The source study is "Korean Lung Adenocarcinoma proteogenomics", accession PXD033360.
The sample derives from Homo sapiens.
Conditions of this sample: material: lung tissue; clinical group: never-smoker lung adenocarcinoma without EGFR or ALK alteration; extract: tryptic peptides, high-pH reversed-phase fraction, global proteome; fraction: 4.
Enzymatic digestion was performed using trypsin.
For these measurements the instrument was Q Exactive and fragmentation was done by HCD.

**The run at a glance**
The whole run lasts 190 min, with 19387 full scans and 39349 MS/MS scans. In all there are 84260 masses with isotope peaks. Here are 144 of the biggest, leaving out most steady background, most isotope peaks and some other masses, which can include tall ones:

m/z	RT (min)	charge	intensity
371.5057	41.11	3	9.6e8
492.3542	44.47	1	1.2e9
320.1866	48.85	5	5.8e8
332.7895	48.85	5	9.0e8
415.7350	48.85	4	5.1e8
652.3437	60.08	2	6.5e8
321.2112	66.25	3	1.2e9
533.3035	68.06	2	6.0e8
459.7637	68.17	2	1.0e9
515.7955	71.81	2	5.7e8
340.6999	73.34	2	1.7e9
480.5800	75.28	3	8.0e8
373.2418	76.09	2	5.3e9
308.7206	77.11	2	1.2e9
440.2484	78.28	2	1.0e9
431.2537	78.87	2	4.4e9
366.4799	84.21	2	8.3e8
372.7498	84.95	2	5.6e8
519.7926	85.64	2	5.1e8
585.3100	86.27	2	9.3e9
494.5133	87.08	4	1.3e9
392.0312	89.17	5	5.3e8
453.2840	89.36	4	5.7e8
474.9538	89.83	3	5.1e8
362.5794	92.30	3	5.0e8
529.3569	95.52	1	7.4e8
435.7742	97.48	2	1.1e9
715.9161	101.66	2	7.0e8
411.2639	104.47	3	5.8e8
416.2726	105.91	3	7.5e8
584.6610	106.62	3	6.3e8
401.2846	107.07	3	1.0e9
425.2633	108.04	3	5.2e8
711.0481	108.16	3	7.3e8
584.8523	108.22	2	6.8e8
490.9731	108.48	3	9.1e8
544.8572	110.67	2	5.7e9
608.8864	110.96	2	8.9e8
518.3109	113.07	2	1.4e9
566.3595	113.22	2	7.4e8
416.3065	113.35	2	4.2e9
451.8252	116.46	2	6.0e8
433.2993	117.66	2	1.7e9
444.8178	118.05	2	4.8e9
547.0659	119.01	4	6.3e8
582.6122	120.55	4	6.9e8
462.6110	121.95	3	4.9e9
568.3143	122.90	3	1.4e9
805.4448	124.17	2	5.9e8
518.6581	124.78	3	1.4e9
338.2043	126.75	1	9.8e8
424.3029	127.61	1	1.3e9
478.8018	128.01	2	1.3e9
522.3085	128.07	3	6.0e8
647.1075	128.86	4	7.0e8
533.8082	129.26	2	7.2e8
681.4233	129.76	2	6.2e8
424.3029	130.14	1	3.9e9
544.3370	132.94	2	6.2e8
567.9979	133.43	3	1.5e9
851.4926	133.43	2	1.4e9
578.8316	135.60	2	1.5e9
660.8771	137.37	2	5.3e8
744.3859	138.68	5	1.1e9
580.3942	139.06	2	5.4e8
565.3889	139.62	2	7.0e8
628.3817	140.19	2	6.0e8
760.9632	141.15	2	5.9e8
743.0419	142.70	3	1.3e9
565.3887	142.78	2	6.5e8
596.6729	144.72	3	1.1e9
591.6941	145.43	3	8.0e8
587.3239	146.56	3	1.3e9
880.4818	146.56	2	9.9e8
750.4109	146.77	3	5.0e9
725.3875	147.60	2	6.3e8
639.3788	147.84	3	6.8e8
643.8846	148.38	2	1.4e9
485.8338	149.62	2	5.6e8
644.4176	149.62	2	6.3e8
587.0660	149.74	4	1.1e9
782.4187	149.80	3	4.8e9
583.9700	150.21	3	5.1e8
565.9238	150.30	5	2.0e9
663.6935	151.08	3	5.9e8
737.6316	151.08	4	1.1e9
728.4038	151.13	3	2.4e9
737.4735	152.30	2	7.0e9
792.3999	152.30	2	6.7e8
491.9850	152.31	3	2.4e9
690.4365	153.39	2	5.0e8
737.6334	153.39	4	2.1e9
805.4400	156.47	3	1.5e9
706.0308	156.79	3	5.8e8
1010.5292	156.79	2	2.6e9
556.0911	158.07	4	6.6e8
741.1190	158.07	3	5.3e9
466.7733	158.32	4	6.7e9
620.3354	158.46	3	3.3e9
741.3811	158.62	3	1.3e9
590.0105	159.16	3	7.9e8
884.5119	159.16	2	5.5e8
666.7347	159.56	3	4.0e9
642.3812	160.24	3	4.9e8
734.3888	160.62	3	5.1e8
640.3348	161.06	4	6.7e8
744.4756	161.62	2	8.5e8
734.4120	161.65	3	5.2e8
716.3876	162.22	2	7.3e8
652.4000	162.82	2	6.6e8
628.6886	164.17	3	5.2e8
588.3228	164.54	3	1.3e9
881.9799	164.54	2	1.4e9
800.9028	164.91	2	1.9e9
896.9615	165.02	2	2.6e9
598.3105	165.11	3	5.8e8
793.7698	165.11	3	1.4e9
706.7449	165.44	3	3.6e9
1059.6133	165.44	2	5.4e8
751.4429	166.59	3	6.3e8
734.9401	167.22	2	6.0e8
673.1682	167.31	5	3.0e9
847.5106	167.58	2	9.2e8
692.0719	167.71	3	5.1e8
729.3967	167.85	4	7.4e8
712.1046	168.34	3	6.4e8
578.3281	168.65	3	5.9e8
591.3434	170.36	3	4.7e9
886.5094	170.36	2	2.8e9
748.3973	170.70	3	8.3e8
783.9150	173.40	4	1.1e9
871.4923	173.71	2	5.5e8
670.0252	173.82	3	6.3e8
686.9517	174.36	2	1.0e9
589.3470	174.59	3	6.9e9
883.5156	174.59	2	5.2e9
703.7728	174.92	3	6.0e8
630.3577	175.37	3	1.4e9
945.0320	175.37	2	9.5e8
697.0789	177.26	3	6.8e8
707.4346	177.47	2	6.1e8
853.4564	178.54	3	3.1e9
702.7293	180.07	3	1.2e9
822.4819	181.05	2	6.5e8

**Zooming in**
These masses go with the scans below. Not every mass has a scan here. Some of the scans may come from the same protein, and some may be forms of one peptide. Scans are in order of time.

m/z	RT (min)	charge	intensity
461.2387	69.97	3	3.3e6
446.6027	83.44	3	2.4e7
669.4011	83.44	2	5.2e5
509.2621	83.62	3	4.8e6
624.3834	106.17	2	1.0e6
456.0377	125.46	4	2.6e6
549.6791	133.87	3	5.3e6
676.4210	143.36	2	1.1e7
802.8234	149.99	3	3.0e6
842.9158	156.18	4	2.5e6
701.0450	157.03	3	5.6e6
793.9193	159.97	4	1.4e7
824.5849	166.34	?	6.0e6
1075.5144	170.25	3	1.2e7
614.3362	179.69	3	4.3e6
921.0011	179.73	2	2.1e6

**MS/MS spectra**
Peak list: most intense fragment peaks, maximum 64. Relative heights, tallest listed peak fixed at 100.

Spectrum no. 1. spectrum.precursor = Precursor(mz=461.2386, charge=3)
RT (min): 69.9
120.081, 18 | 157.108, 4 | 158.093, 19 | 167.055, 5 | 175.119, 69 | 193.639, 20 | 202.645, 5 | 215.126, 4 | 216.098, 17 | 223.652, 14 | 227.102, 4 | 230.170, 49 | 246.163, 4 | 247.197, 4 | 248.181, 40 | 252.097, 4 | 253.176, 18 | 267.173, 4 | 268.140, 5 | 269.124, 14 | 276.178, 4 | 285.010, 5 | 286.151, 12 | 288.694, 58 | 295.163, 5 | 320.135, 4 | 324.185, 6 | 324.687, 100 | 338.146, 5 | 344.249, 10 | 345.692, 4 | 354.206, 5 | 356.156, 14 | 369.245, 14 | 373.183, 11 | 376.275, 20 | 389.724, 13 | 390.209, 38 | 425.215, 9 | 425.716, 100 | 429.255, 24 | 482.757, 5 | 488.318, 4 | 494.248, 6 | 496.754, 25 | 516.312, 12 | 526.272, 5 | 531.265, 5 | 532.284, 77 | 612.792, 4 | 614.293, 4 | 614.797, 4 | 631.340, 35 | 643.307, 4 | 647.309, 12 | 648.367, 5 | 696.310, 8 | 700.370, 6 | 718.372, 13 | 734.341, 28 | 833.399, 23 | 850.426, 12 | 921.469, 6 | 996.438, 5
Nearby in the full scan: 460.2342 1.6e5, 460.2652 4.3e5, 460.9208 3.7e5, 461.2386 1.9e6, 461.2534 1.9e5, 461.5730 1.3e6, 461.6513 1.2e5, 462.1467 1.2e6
Assignments: 120.08 -> imm(F); 157.11 -> y1-H2O; 158.09 -> y1-NH3; 175.12 -> y1; 193.64 -> b1^2+; 216.10 -> SQ internal; 230.17 -> tag ion; 267.17 -> b2^2+; 286.15 -> y2-NH3; 324.69 -> b3^2+; 373.18 -> y3-NH3; 390.21 -> y3; 425.72 -> b5^2+; 496.75 -> b7^2+; 516.31 -> b2-NH3; 531.27 -> b8-H2O^2+; 532.28 -> y5; 631.34 -> b3-NH3; 647.31 -> y6; 648.37 -> b3; 718.37 -> b4-NH3; 734.34 -> y7; 833.40 -> b5-NH3; 850.43 -> b5; 921.47 -> b6; 996.44 -> y9
First choice: [TMT6plex]-RFDSDAASQR [99%]
From: HLA class I histocompatibility antigen, A alpha chain (HLA-A, P04439)

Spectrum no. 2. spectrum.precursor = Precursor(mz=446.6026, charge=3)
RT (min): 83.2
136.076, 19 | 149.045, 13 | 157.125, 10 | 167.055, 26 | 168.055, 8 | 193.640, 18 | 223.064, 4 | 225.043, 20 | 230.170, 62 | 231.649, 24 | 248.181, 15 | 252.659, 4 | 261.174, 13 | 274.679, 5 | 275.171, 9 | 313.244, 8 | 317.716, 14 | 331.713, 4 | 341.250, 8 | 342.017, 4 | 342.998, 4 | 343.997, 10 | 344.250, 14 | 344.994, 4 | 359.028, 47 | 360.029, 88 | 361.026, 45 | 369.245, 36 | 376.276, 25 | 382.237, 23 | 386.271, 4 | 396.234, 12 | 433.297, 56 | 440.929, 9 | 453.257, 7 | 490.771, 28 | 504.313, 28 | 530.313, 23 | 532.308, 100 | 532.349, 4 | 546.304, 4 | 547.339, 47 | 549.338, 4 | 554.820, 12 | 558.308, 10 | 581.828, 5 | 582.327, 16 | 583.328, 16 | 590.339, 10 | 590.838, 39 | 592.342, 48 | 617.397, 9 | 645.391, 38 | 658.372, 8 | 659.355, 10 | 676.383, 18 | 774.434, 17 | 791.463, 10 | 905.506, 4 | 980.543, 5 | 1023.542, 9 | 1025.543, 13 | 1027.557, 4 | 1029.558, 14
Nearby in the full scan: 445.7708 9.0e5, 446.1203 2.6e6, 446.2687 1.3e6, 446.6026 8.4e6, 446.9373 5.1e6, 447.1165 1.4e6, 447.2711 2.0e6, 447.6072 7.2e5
Assignments: 136.08 -> imm(Y); 193.64 -> b1^2+; 230.17 -> tag ion; 275.17 -> b2^2+; 331.71 -> b3^2+; 376.28 -> y1; 386.27 -> b1; 396.23 -> b4^2+; 433.30 -> y2; 440.93 -> p-NH3^3+; 453.26 -> b5^2+; 530.31 -> y3-NH3; 532.31 -> b2-NH3; 547.34 -> y3; 549.34 -> b2; 645.39 -> b3-NH3; 658.37 -> y4-H2O; 659.36 -> y4-NH3; 676.38 -> y4; 774.43 -> b4-NH3; 791.46 -> b4; 905.51 -> b5
First choice: [TMT6plex]-RYLENGK[TMT6plex] [99%]
From: HLA class I histocompatibility antigen, A alpha chain (HLA-A, P04439) (or a close relative)

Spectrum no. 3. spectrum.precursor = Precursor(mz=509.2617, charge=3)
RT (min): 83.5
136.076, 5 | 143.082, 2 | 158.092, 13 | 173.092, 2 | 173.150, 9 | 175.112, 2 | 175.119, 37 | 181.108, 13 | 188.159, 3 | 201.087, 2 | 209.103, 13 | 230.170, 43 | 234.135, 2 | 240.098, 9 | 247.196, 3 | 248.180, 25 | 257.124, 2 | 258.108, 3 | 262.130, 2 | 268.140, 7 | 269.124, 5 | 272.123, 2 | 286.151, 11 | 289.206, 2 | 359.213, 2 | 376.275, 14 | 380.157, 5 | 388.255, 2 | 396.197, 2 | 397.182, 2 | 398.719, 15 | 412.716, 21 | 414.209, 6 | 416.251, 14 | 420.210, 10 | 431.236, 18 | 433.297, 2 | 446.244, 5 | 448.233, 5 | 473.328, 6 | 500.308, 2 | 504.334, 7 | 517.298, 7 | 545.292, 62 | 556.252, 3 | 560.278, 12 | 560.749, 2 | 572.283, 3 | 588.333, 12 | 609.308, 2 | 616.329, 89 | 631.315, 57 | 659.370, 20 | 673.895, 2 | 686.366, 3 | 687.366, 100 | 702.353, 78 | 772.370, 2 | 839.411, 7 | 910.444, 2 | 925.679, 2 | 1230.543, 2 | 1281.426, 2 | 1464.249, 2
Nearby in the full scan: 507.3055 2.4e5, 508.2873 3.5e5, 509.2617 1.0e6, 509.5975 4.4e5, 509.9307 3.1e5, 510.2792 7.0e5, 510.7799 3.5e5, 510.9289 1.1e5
Assignments: 143.08 -> AA internal; 158.09 -> y1-NH3; 173.09 -> EA-CO internal; 175.12 -> y1; 181.11 -> AH-CO internal; 201.09 -> EA internal; 209.10 -> AH internal; 230.17 -> tag ion; 240.10 -> EQ-H2O internal; 257.12 -> QQ internal; 258.11 -> EQ internal; 272.12 -> EAA internal; 286.15 -> y2-NH3; 388.26 -> a1; 412.72 -> b5^2+; 414.21 -> y3-NH3; 416.25 -> b1; 420.21 -> y7^2+; 431.24 -> y3; 448.23 -> b6^2+; 517.30 -> a2; 545.29 -> b2; 560.28 -> y4; 588.33 -> a3; 616.33 -> b3; 631.32 -> y5; 659.37 -> a4; 687.37 -> b4; 702.35 -> y6; 839.41 -> y7; 910.44 -> y8
First choice: [TMT6plex]-WEAAHAAEQQR [99%]
From: a variant or close relative of HLA class I histocompatibility antigen, A alpha chain (HLA-A, P04439)

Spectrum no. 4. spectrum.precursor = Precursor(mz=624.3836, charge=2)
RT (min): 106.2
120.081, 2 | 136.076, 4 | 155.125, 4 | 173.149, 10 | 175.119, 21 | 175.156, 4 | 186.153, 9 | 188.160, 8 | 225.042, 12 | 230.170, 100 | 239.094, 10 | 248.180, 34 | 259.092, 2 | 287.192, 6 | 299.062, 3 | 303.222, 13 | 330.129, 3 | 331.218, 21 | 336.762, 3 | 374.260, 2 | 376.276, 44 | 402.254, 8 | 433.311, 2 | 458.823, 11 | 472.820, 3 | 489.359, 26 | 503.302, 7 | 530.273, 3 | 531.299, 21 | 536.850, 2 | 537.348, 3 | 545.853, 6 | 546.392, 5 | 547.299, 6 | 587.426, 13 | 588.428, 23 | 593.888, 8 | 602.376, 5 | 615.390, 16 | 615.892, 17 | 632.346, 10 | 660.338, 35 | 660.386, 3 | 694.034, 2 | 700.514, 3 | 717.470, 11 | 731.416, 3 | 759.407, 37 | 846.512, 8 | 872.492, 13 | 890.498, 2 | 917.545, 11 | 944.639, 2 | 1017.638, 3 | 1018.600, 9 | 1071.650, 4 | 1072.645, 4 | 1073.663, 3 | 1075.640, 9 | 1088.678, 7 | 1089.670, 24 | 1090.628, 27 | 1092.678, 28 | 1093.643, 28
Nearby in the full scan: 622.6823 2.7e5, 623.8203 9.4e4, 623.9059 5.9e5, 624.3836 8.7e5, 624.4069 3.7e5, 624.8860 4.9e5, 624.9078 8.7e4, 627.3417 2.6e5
Assignments: 230.17 -> tag ion; 303.22 -> a1; 330.13 -> AEE internal; 331.22 -> b1; 374.26 -> a2; 376.28 -> y1; 402.25 -> b2; 489.36 -> y2; 503.30 -> a3; 531.30 -> b3; 588.43 -> y3; 632.35 -> a4; 660.34 -> b4; 717.47 -> y4; 731.42 -> a5; 759.41 -> b5; 846.51 -> y5; 872.49 -> b6; 917.55 -> y6
First choice: [TMT6plex]-TAEEVIK[TMT6plex] [99%]
From: Very large A-kinase anchor protein (CRYBG3, Q68DQ2)

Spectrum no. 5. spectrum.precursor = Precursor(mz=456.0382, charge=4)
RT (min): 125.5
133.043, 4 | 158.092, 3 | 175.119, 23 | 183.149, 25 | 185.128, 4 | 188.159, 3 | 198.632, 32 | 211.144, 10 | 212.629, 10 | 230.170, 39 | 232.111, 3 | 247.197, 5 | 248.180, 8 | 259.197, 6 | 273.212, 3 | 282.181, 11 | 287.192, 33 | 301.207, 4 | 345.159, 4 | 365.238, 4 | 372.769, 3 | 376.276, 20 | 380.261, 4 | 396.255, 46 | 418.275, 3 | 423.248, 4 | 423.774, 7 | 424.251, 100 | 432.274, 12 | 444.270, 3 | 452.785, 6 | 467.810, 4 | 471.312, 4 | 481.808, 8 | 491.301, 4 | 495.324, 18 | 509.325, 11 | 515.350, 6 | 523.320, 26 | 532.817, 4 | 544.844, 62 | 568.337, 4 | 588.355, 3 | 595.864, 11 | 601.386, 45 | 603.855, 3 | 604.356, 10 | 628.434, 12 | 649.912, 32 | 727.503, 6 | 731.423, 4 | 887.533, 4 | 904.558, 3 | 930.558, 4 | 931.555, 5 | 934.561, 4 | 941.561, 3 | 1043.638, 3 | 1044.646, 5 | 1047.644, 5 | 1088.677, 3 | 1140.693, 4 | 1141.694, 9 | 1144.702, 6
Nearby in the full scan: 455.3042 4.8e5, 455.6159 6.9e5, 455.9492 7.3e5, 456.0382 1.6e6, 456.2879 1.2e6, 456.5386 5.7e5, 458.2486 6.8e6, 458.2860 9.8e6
Assignments: 133.04 -> imm(C(cam)); 183.15 -> PL-CO internal; 185.13 -> LA internal; 211.14 -> PL internal; 212.63 -> b2^2+; 230.17 -> tag ion; 259.20 -> a1; 282.18 -> PLA internal; 287.19 -> b1; 345.16 -> ALC[Carbamidomethyl] internal; 372.77 -> y4^2+; 376.28 -> y1; 396.26 -> a2; 424.25 -> b2; 444.27 -> y5-NH3^2+; 452.79 -> y5^2+; 495.32 -> a3; 509.33 -> y6^2+; 515.35 -> y2-NH3; 523.32 -> b3; 544.84 -> y7^2+; 601.39 -> y8^2+; 628.43 -> y3-NH3; 649.91 -> y9^2+; 727.50 -> y4-NH3; 887.53 -> y5-NH3; 904.56 -> y5; 1088.68 -> y7
First choice: [TMT6plex]-GHVPLALC[Carbamidomethyl]VLRK[TMT6plex] [99%]
From: Acyl-CoA synthetase short-chain family member 3, mitochondrial (ACSS3, Q9H6R3)

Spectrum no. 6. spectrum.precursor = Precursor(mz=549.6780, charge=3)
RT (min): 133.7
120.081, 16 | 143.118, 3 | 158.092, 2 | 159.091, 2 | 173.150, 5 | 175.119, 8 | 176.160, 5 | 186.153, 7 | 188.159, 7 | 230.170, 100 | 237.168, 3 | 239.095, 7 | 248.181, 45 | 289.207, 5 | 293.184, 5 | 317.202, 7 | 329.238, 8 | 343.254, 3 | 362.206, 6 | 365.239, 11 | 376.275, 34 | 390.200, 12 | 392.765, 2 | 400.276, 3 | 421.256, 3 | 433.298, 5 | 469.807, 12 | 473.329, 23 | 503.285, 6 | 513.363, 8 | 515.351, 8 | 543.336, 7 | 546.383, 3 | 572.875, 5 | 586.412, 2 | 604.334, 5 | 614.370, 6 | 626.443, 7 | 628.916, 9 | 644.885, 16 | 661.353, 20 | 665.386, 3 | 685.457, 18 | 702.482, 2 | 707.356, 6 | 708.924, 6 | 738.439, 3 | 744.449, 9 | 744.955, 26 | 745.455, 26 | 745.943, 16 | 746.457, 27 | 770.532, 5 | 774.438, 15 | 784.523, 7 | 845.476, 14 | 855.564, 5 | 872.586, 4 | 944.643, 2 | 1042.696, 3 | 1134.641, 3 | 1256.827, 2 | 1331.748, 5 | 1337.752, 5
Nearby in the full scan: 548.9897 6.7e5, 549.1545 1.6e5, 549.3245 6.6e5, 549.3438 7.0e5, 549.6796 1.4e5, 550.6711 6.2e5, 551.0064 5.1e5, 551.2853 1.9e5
Assignments: 230.17 -> tag ion; 362.21 -> a1; 376.28 -> y1; 390.20 -> b1; 392.77 -> y5-NH3^2+; 503.29 -> b2; 515.35 -> y2-NH3; 543.34 -> p-H2O^3+; 604.33 -> b3; 628.92 -> y10^2+; 661.35 -> b4; 685.46 -> y4-NH3; 702.48 -> y4; 774.44 -> b5; 784.52 -> y5-NH3; 845.48 -> b6; 855.56 -> y6-NH3; 872.59 -> y6; 1042.70 -> y8; 1256.83 -> y10
First choice: [TMT6plex]-C[Carbamidomethyl]LTGLAVGLRK[TMT6plex] at M+1 [99%]
From: Cytoskeleton-associated protein 5 (CKAP5, Q14008)

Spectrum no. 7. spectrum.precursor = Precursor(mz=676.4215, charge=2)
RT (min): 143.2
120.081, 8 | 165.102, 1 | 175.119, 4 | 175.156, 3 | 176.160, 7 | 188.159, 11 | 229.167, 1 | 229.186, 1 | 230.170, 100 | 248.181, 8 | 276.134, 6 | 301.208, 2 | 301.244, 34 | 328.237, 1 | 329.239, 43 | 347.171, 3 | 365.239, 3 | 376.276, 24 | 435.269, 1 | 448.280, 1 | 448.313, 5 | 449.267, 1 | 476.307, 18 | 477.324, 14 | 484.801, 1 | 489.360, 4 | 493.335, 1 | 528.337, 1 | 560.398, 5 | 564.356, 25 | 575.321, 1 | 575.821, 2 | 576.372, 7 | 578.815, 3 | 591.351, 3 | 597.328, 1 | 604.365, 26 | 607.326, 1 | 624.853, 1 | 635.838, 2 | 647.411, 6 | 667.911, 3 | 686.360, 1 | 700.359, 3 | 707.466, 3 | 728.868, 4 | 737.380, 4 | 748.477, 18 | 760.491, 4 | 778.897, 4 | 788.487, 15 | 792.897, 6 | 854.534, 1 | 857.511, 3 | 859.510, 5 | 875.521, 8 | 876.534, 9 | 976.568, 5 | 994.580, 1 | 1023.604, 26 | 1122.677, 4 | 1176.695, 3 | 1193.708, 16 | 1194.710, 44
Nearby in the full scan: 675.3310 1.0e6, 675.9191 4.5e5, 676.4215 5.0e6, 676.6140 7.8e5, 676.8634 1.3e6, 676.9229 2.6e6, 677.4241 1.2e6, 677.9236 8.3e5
Assignments: 120.08 -> imm(F); 230.17 -> tag ion; 276.13 -> FQ internal; 301.24 -> a1; 329.24 -> b1; 347.17 -> FQA internal; 376.28 -> y1; 448.31 -> a2; 476.31 -> b2; 477.32 -> y2; 564.36 -> y3; 576.37 -> a3; 604.37 -> b3; 667.91 -> p-NH3^2+; 748.48 -> y5; 760.49 -> a5; 788.49 -> b5; 857.51 -> b6-H2O; 859.51 -> y6-NH3; 875.52 -> b6; 876.53 -> y6; 976.57 -> b7; 1023.60 -> y7
First choice: [TMT6plex]-VFQALSTK[TMT6plex] [99%]
From: Calpain-9 (CAPN9, O14815)

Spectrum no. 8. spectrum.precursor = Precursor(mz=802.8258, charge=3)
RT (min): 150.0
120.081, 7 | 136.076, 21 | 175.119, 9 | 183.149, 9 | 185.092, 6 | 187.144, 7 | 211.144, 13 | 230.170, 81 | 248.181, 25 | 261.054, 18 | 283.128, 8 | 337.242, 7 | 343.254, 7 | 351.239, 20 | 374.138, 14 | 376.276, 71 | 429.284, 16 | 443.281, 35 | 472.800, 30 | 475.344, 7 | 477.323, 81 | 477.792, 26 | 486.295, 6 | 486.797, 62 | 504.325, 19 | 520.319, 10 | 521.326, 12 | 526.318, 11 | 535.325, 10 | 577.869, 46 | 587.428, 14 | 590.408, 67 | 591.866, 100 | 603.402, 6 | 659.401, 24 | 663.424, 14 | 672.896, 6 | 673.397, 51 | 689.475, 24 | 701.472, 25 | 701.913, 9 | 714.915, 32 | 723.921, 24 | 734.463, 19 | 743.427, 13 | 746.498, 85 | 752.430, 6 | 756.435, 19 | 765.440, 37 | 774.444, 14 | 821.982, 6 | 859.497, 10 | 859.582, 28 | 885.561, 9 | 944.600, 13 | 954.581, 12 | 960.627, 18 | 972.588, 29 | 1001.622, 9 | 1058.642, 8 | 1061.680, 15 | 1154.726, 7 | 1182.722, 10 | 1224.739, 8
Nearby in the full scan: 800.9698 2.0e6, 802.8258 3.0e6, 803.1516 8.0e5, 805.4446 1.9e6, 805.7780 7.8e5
Assignments: 136.08 -> imm(Y); 183.15 -> PL-CO internal; 185.09 -> PS internal; 211.14 -> PL internal; 230.17 -> tag ion; 351.24 -> b2^2+; 376.28 -> y1; 443.28 -> b4^2+; 477.32 -> y2; 477.79 -> b5-H2O^2+; 486.80 -> b5^2+; 526.32 -> b6-H2O^2+; 535.33 -> b6^2+; 587.43 -> b1; 590.41 -> y3; 591.87 -> b7^2+; 673.40 -> b8^2+; 689.48 -> y4; 701.47 -> b2; 714.92 -> b9-H2O^2+; 723.92 -> b9^2+; 746.50 -> y5; 765.44 -> b10-H2O^2+; 774.44 -> b10^2+; 821.98 -> b11-H2O^2+; 859.50 -> b12^2+; 859.58 -> y6; 885.56 -> b4; 954.58 -> b5-H2O; 960.63 -> y7; 972.59 -> b5; 1061.68 -> y8; 1154.73 -> a7; 1182.72 -> b7; 1224.74 -> y9
First choice: [TMT6plex]-K[TMT6plex]NPSSPLYTTLGVITK[TMT6plex] [99%]
From: Ribosome biogenesis protein NSA2 homolog (NSA2, O95478)

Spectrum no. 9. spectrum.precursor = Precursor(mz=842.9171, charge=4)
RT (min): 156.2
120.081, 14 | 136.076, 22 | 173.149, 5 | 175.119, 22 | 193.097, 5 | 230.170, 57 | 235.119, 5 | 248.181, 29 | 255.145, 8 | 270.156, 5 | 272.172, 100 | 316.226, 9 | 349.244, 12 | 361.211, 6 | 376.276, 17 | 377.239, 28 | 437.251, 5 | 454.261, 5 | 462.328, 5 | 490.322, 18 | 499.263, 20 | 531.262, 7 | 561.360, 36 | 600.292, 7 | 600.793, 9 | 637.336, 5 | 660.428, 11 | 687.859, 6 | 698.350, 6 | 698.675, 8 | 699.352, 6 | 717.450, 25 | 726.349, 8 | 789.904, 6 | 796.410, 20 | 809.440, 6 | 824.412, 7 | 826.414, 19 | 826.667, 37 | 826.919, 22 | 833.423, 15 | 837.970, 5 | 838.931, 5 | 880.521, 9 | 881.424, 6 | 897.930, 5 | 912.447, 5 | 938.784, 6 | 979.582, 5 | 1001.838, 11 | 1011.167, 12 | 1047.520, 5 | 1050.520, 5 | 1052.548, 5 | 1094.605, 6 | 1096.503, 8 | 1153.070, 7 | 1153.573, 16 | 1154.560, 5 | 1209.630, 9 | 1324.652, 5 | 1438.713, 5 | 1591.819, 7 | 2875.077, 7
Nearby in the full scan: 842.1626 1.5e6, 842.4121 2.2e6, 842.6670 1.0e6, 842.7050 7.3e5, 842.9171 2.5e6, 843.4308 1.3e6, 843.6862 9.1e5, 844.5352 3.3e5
Assignments: 120.08 -> imm(F); 136.08 -> imm(Y); 175.12 -> y1; 230.17 -> tag ion; 255.15 -> y2-NH3; 272.17 -> y2; 349.24 -> a1; 377.24 -> b1; 462.33 -> a2; 490.32 -> b2; 499.26 -> y9-CH4SO^2+; 531.26 -> y9^2+; 561.36 -> b3; 660.43 -> b4; 717.45 -> b5; 880.52 -> b6; 979.58 -> b7; 1094.61 -> b8; 1153.07 -> b18^2+; 1153.57 -> b18^2+ 13C; 1209.63 -> b9
First choice: [TMT6plex]-FIAVGYVDDTQFVRFDSDAASQRM[Oxidation]EPR at M+3 [90%]
From: HLA class I histocompatibility antigen, A alpha chain (HLA-A, P04439)

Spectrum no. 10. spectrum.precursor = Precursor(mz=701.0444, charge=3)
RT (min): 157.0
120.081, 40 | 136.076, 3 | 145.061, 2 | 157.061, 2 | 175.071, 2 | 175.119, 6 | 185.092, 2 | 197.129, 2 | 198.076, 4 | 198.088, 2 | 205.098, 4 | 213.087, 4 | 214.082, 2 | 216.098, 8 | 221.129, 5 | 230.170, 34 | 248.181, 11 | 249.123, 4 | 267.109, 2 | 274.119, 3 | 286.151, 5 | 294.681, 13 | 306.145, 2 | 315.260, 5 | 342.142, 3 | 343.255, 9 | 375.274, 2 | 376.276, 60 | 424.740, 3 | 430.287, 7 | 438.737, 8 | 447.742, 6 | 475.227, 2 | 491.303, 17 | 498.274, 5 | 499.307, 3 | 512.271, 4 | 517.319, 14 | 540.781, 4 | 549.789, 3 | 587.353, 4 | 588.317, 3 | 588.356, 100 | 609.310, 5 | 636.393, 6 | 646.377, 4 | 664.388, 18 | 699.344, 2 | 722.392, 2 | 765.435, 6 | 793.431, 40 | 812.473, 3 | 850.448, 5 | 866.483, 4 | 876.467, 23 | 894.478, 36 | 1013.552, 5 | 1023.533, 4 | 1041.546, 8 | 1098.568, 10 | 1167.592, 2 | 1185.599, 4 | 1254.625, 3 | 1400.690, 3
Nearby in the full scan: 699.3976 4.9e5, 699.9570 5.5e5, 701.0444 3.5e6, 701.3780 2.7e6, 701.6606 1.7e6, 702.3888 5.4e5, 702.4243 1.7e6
Assignments: 120.08 -> imm(F); 145.06 -> GS internal; 157.06 -> SS-H2O internal; 175.07 -> SS internal; 185.09 -> PD-CO internal; 198.09 -> SQ-H2O internal; 205.10 -> FG internal; 213.09 -> PD internal; 216.10 -> SQ internal; 221.13 -> TF-CO internal; 230.17 -> tag ion; 249.12 -> TF internal; 294.68 -> y3^2+; 306.15 -> TFG internal; 315.26 -> a1; 343.26 -> b1; 376.28 -> y1; 430.29 -> b2; 491.30 -> y2; 499.31 -> b3-H2O; 517.32 -> b3; 588.36 -> y3; 636.39 -> a4; 646.38 -> b4-H2O; 664.39 -> b4; 765.44 -> a5; 793.43 -> b5; 812.47 -> y5-NH3; 866.48 -> a6; 876.47 -> b6-H2O; 894.48 -> b6; 1013.55 -> a7; 1023.53 -> b7-H2O; 1041.55 -> b7; 1098.57 -> b8; 1167.59 -> b9-H2O; 1185.60 -> b9; 1254.63 -> b10-H2O; 1400.69 -> b11
First choice: [TMT6plex]-ISSFETFGSSQLPDK[TMT6plex] [99%]
From: Pro-interleukin-16 (IL16, Q14005)

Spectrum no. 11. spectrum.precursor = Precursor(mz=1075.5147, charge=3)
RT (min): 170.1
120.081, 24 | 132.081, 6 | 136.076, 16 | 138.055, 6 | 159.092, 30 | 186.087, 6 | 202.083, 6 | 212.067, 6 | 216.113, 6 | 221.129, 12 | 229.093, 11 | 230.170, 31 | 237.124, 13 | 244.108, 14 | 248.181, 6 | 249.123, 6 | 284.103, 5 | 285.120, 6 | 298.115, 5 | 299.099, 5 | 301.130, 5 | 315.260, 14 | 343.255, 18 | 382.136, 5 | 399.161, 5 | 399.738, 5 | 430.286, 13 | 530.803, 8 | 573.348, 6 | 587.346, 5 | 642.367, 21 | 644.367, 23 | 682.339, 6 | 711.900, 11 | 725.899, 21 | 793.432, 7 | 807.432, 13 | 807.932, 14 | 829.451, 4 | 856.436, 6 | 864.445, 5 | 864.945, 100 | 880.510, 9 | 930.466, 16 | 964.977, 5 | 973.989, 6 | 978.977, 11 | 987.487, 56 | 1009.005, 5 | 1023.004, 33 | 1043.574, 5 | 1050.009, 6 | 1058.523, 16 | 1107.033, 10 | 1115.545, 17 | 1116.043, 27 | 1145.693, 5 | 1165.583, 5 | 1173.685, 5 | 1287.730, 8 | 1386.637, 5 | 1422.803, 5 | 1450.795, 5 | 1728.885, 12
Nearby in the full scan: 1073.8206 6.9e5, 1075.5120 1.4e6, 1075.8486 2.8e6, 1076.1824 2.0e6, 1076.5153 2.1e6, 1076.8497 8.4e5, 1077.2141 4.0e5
Assignments: 120.08 -> imm(F); 136.08 -> imm(Y); 159.09 -> imm(W); 186.09 -> NA internal; 202.08 -> NS internal; 216.11 -> GW-CO internal; 221.13 -> TF-CO internal; 229.09 -> NN internal; 230.17 -> tag ion; 237.12 -> y2; 244.11 -> GW internal; 249.12 -> TF internal; 301.13 -> WN internal; 315.26 -> a1; 343.26 -> b1; 399.74 -> b5^2+; 430.29 -> b2; 530.80 -> b7^2+; 587.35 -> b8^2+; 642.37 -> b4; 644.37 -> b9^2+; 725.90 -> b10^2+; 807.43 -> b11^2+; 807.93 -> b11^2+ 13C; 856.44 -> b12-NH3^2+; 864.95 -> b12^2+; 880.51 -> b6-NH3; 930.47 -> b13^2+; 978.98 -> b14-NH3^2+; 987.49 -> b14^2+; 1023.00 -> b15^2+; 1043.57 -> b7-NH3; 1050.01 -> b16-NH3^2+; 1058.52 -> b16^2+; 1107.03 -> b17-NH3^2+; 1115.55 -> b17^2+; 1116.04 -> b17^2+ 13C; 1145.69 -> a8; 1173.69 -> b8; 1287.73 -> b9; 1422.80 -> a10; 1450.80 -> b10; 1728.89 -> b12
First choice: [TMT6plex]-ISPDRVYINYYDMNAANVGWNNSTFA [99%]
From: Macrophage migration inhibitory factor (MIF, P14174)

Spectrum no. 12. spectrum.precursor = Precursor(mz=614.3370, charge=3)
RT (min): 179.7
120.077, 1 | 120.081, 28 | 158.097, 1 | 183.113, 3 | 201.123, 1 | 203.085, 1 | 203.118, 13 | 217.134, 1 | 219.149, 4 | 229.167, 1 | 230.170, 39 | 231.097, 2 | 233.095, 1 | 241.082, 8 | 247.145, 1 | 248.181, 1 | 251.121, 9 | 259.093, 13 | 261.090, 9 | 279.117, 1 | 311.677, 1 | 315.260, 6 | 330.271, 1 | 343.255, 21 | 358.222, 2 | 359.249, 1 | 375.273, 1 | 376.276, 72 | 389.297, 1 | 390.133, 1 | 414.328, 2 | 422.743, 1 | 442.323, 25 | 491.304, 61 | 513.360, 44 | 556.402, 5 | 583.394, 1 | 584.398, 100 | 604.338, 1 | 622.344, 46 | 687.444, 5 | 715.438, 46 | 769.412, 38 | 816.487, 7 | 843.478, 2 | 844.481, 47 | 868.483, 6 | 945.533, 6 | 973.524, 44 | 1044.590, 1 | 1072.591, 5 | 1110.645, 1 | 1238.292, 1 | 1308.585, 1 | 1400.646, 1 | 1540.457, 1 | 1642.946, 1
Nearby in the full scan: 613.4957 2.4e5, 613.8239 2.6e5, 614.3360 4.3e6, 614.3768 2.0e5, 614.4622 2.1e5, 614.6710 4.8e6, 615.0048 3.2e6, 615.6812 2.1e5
Assignments: 120.08 -> imm(F); 203.09 -> AM internal; 219.15 -> VF-CO internal; 230.17 -> tag ion; 231.10 -> EE-CO internal; 233.10 -> ME-CO internal; 241.08 -> EE-H2O internal; 247.15 -> VF internal; 251.12 -> FM-CO internal; 259.09 -> EE internal; 261.09 -> ME internal; 279.12 -> FM internal; 311.68 -> y3^2+; 315.26 -> a1; 343.26 -> b1; 359.25 -> y1-NH3; 376.28 -> y1; 390.13 -> MEE internal; 414.33 -> a2; 442.32 -> b2; 491.30 -> y2; 513.36 -> b3; 556.40 -> a4; 584.40 -> b4; 604.34 -> y3-H2O; 622.34 -> y3; 687.44 -> a5; 715.44 -> b5; 769.41 -> y4; 816.49 -> a6; 844.48 -> b6; 868.48 -> y5; 945.53 -> a7; 973.52 -> b7; 1072.59 -> b8
First choice: [TMT6plex]-LVAAMEEVFMDK[TMT6plex] [99%]
From: Deubiquitinating protein VCPIP1 (VCPIP1, Q96JH7)

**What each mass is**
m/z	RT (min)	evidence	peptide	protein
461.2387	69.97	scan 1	[TMT6plex]-RFDSDAASQR	HLA-A
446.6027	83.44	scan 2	[TMT6plex]-RYLENGK[TMT6plex]	HLA-A (or a close relative)
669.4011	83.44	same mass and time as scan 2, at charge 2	[TMT6plex]-RYLENGK[TMT6plex]	HLA-A (or a close relative)
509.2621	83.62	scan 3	[TMT6plex]-WEAAHAAEQQR	a variant or close relative of HLA-A
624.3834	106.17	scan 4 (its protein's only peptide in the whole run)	[TMT6plex]-TAEEVIK[TMT6plex]	CRYBG3 (rests on one peptide)
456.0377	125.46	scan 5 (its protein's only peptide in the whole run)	[TMT6plex]-GHVPLALC[Carbamidomethyl]VLRK[TMT6plex]	ACSS3 (rests on one peptide)
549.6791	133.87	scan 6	[TMT6plex]-C[Carbamidomethyl]LTGLAVGLRK[TMT6plex] at M+1	CKAP5
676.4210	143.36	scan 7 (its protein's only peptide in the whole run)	[TMT6plex]-VFQALSTK[TMT6plex]	CAPN9 (rests on one peptide)
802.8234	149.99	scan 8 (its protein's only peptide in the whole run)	[TMT6plex]-K[TMT6plex]NPSSPLYTTLGVITK[TMT6plex]	NSA2 (rests on one peptide)
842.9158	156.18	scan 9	[TMT6plex]-FIAVGYVDDTQFVRFDSDAASQRM[Oxidation]EPR at M+3	HLA-A
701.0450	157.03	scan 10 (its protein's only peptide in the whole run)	[TMT6plex]-ISSFETFGSSQLPDK[TMT6plex]	IL16 (rests on one peptide)
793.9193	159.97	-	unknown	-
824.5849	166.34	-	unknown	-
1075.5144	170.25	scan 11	[TMT6plex]-ISPDRVYINYYDMNAANVGWNNSTFA	MIF
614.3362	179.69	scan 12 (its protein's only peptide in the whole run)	[TMT6plex]-LVAAMEEVFMDK[TMT6plex]	VCPIP1 (rests on one peptide)
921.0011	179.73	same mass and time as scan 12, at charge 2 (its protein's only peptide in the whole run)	[TMT6plex]-LVAAMEEVFMDK[TMT6plex]	VCPIP1 (rests on one peptide)

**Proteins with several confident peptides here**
- Scans 1, 2, 3 and 9: 4 peptides of HLA class I histocompatibility antigen, A alpha chain (HLA-A, P04439) or of its close relatives.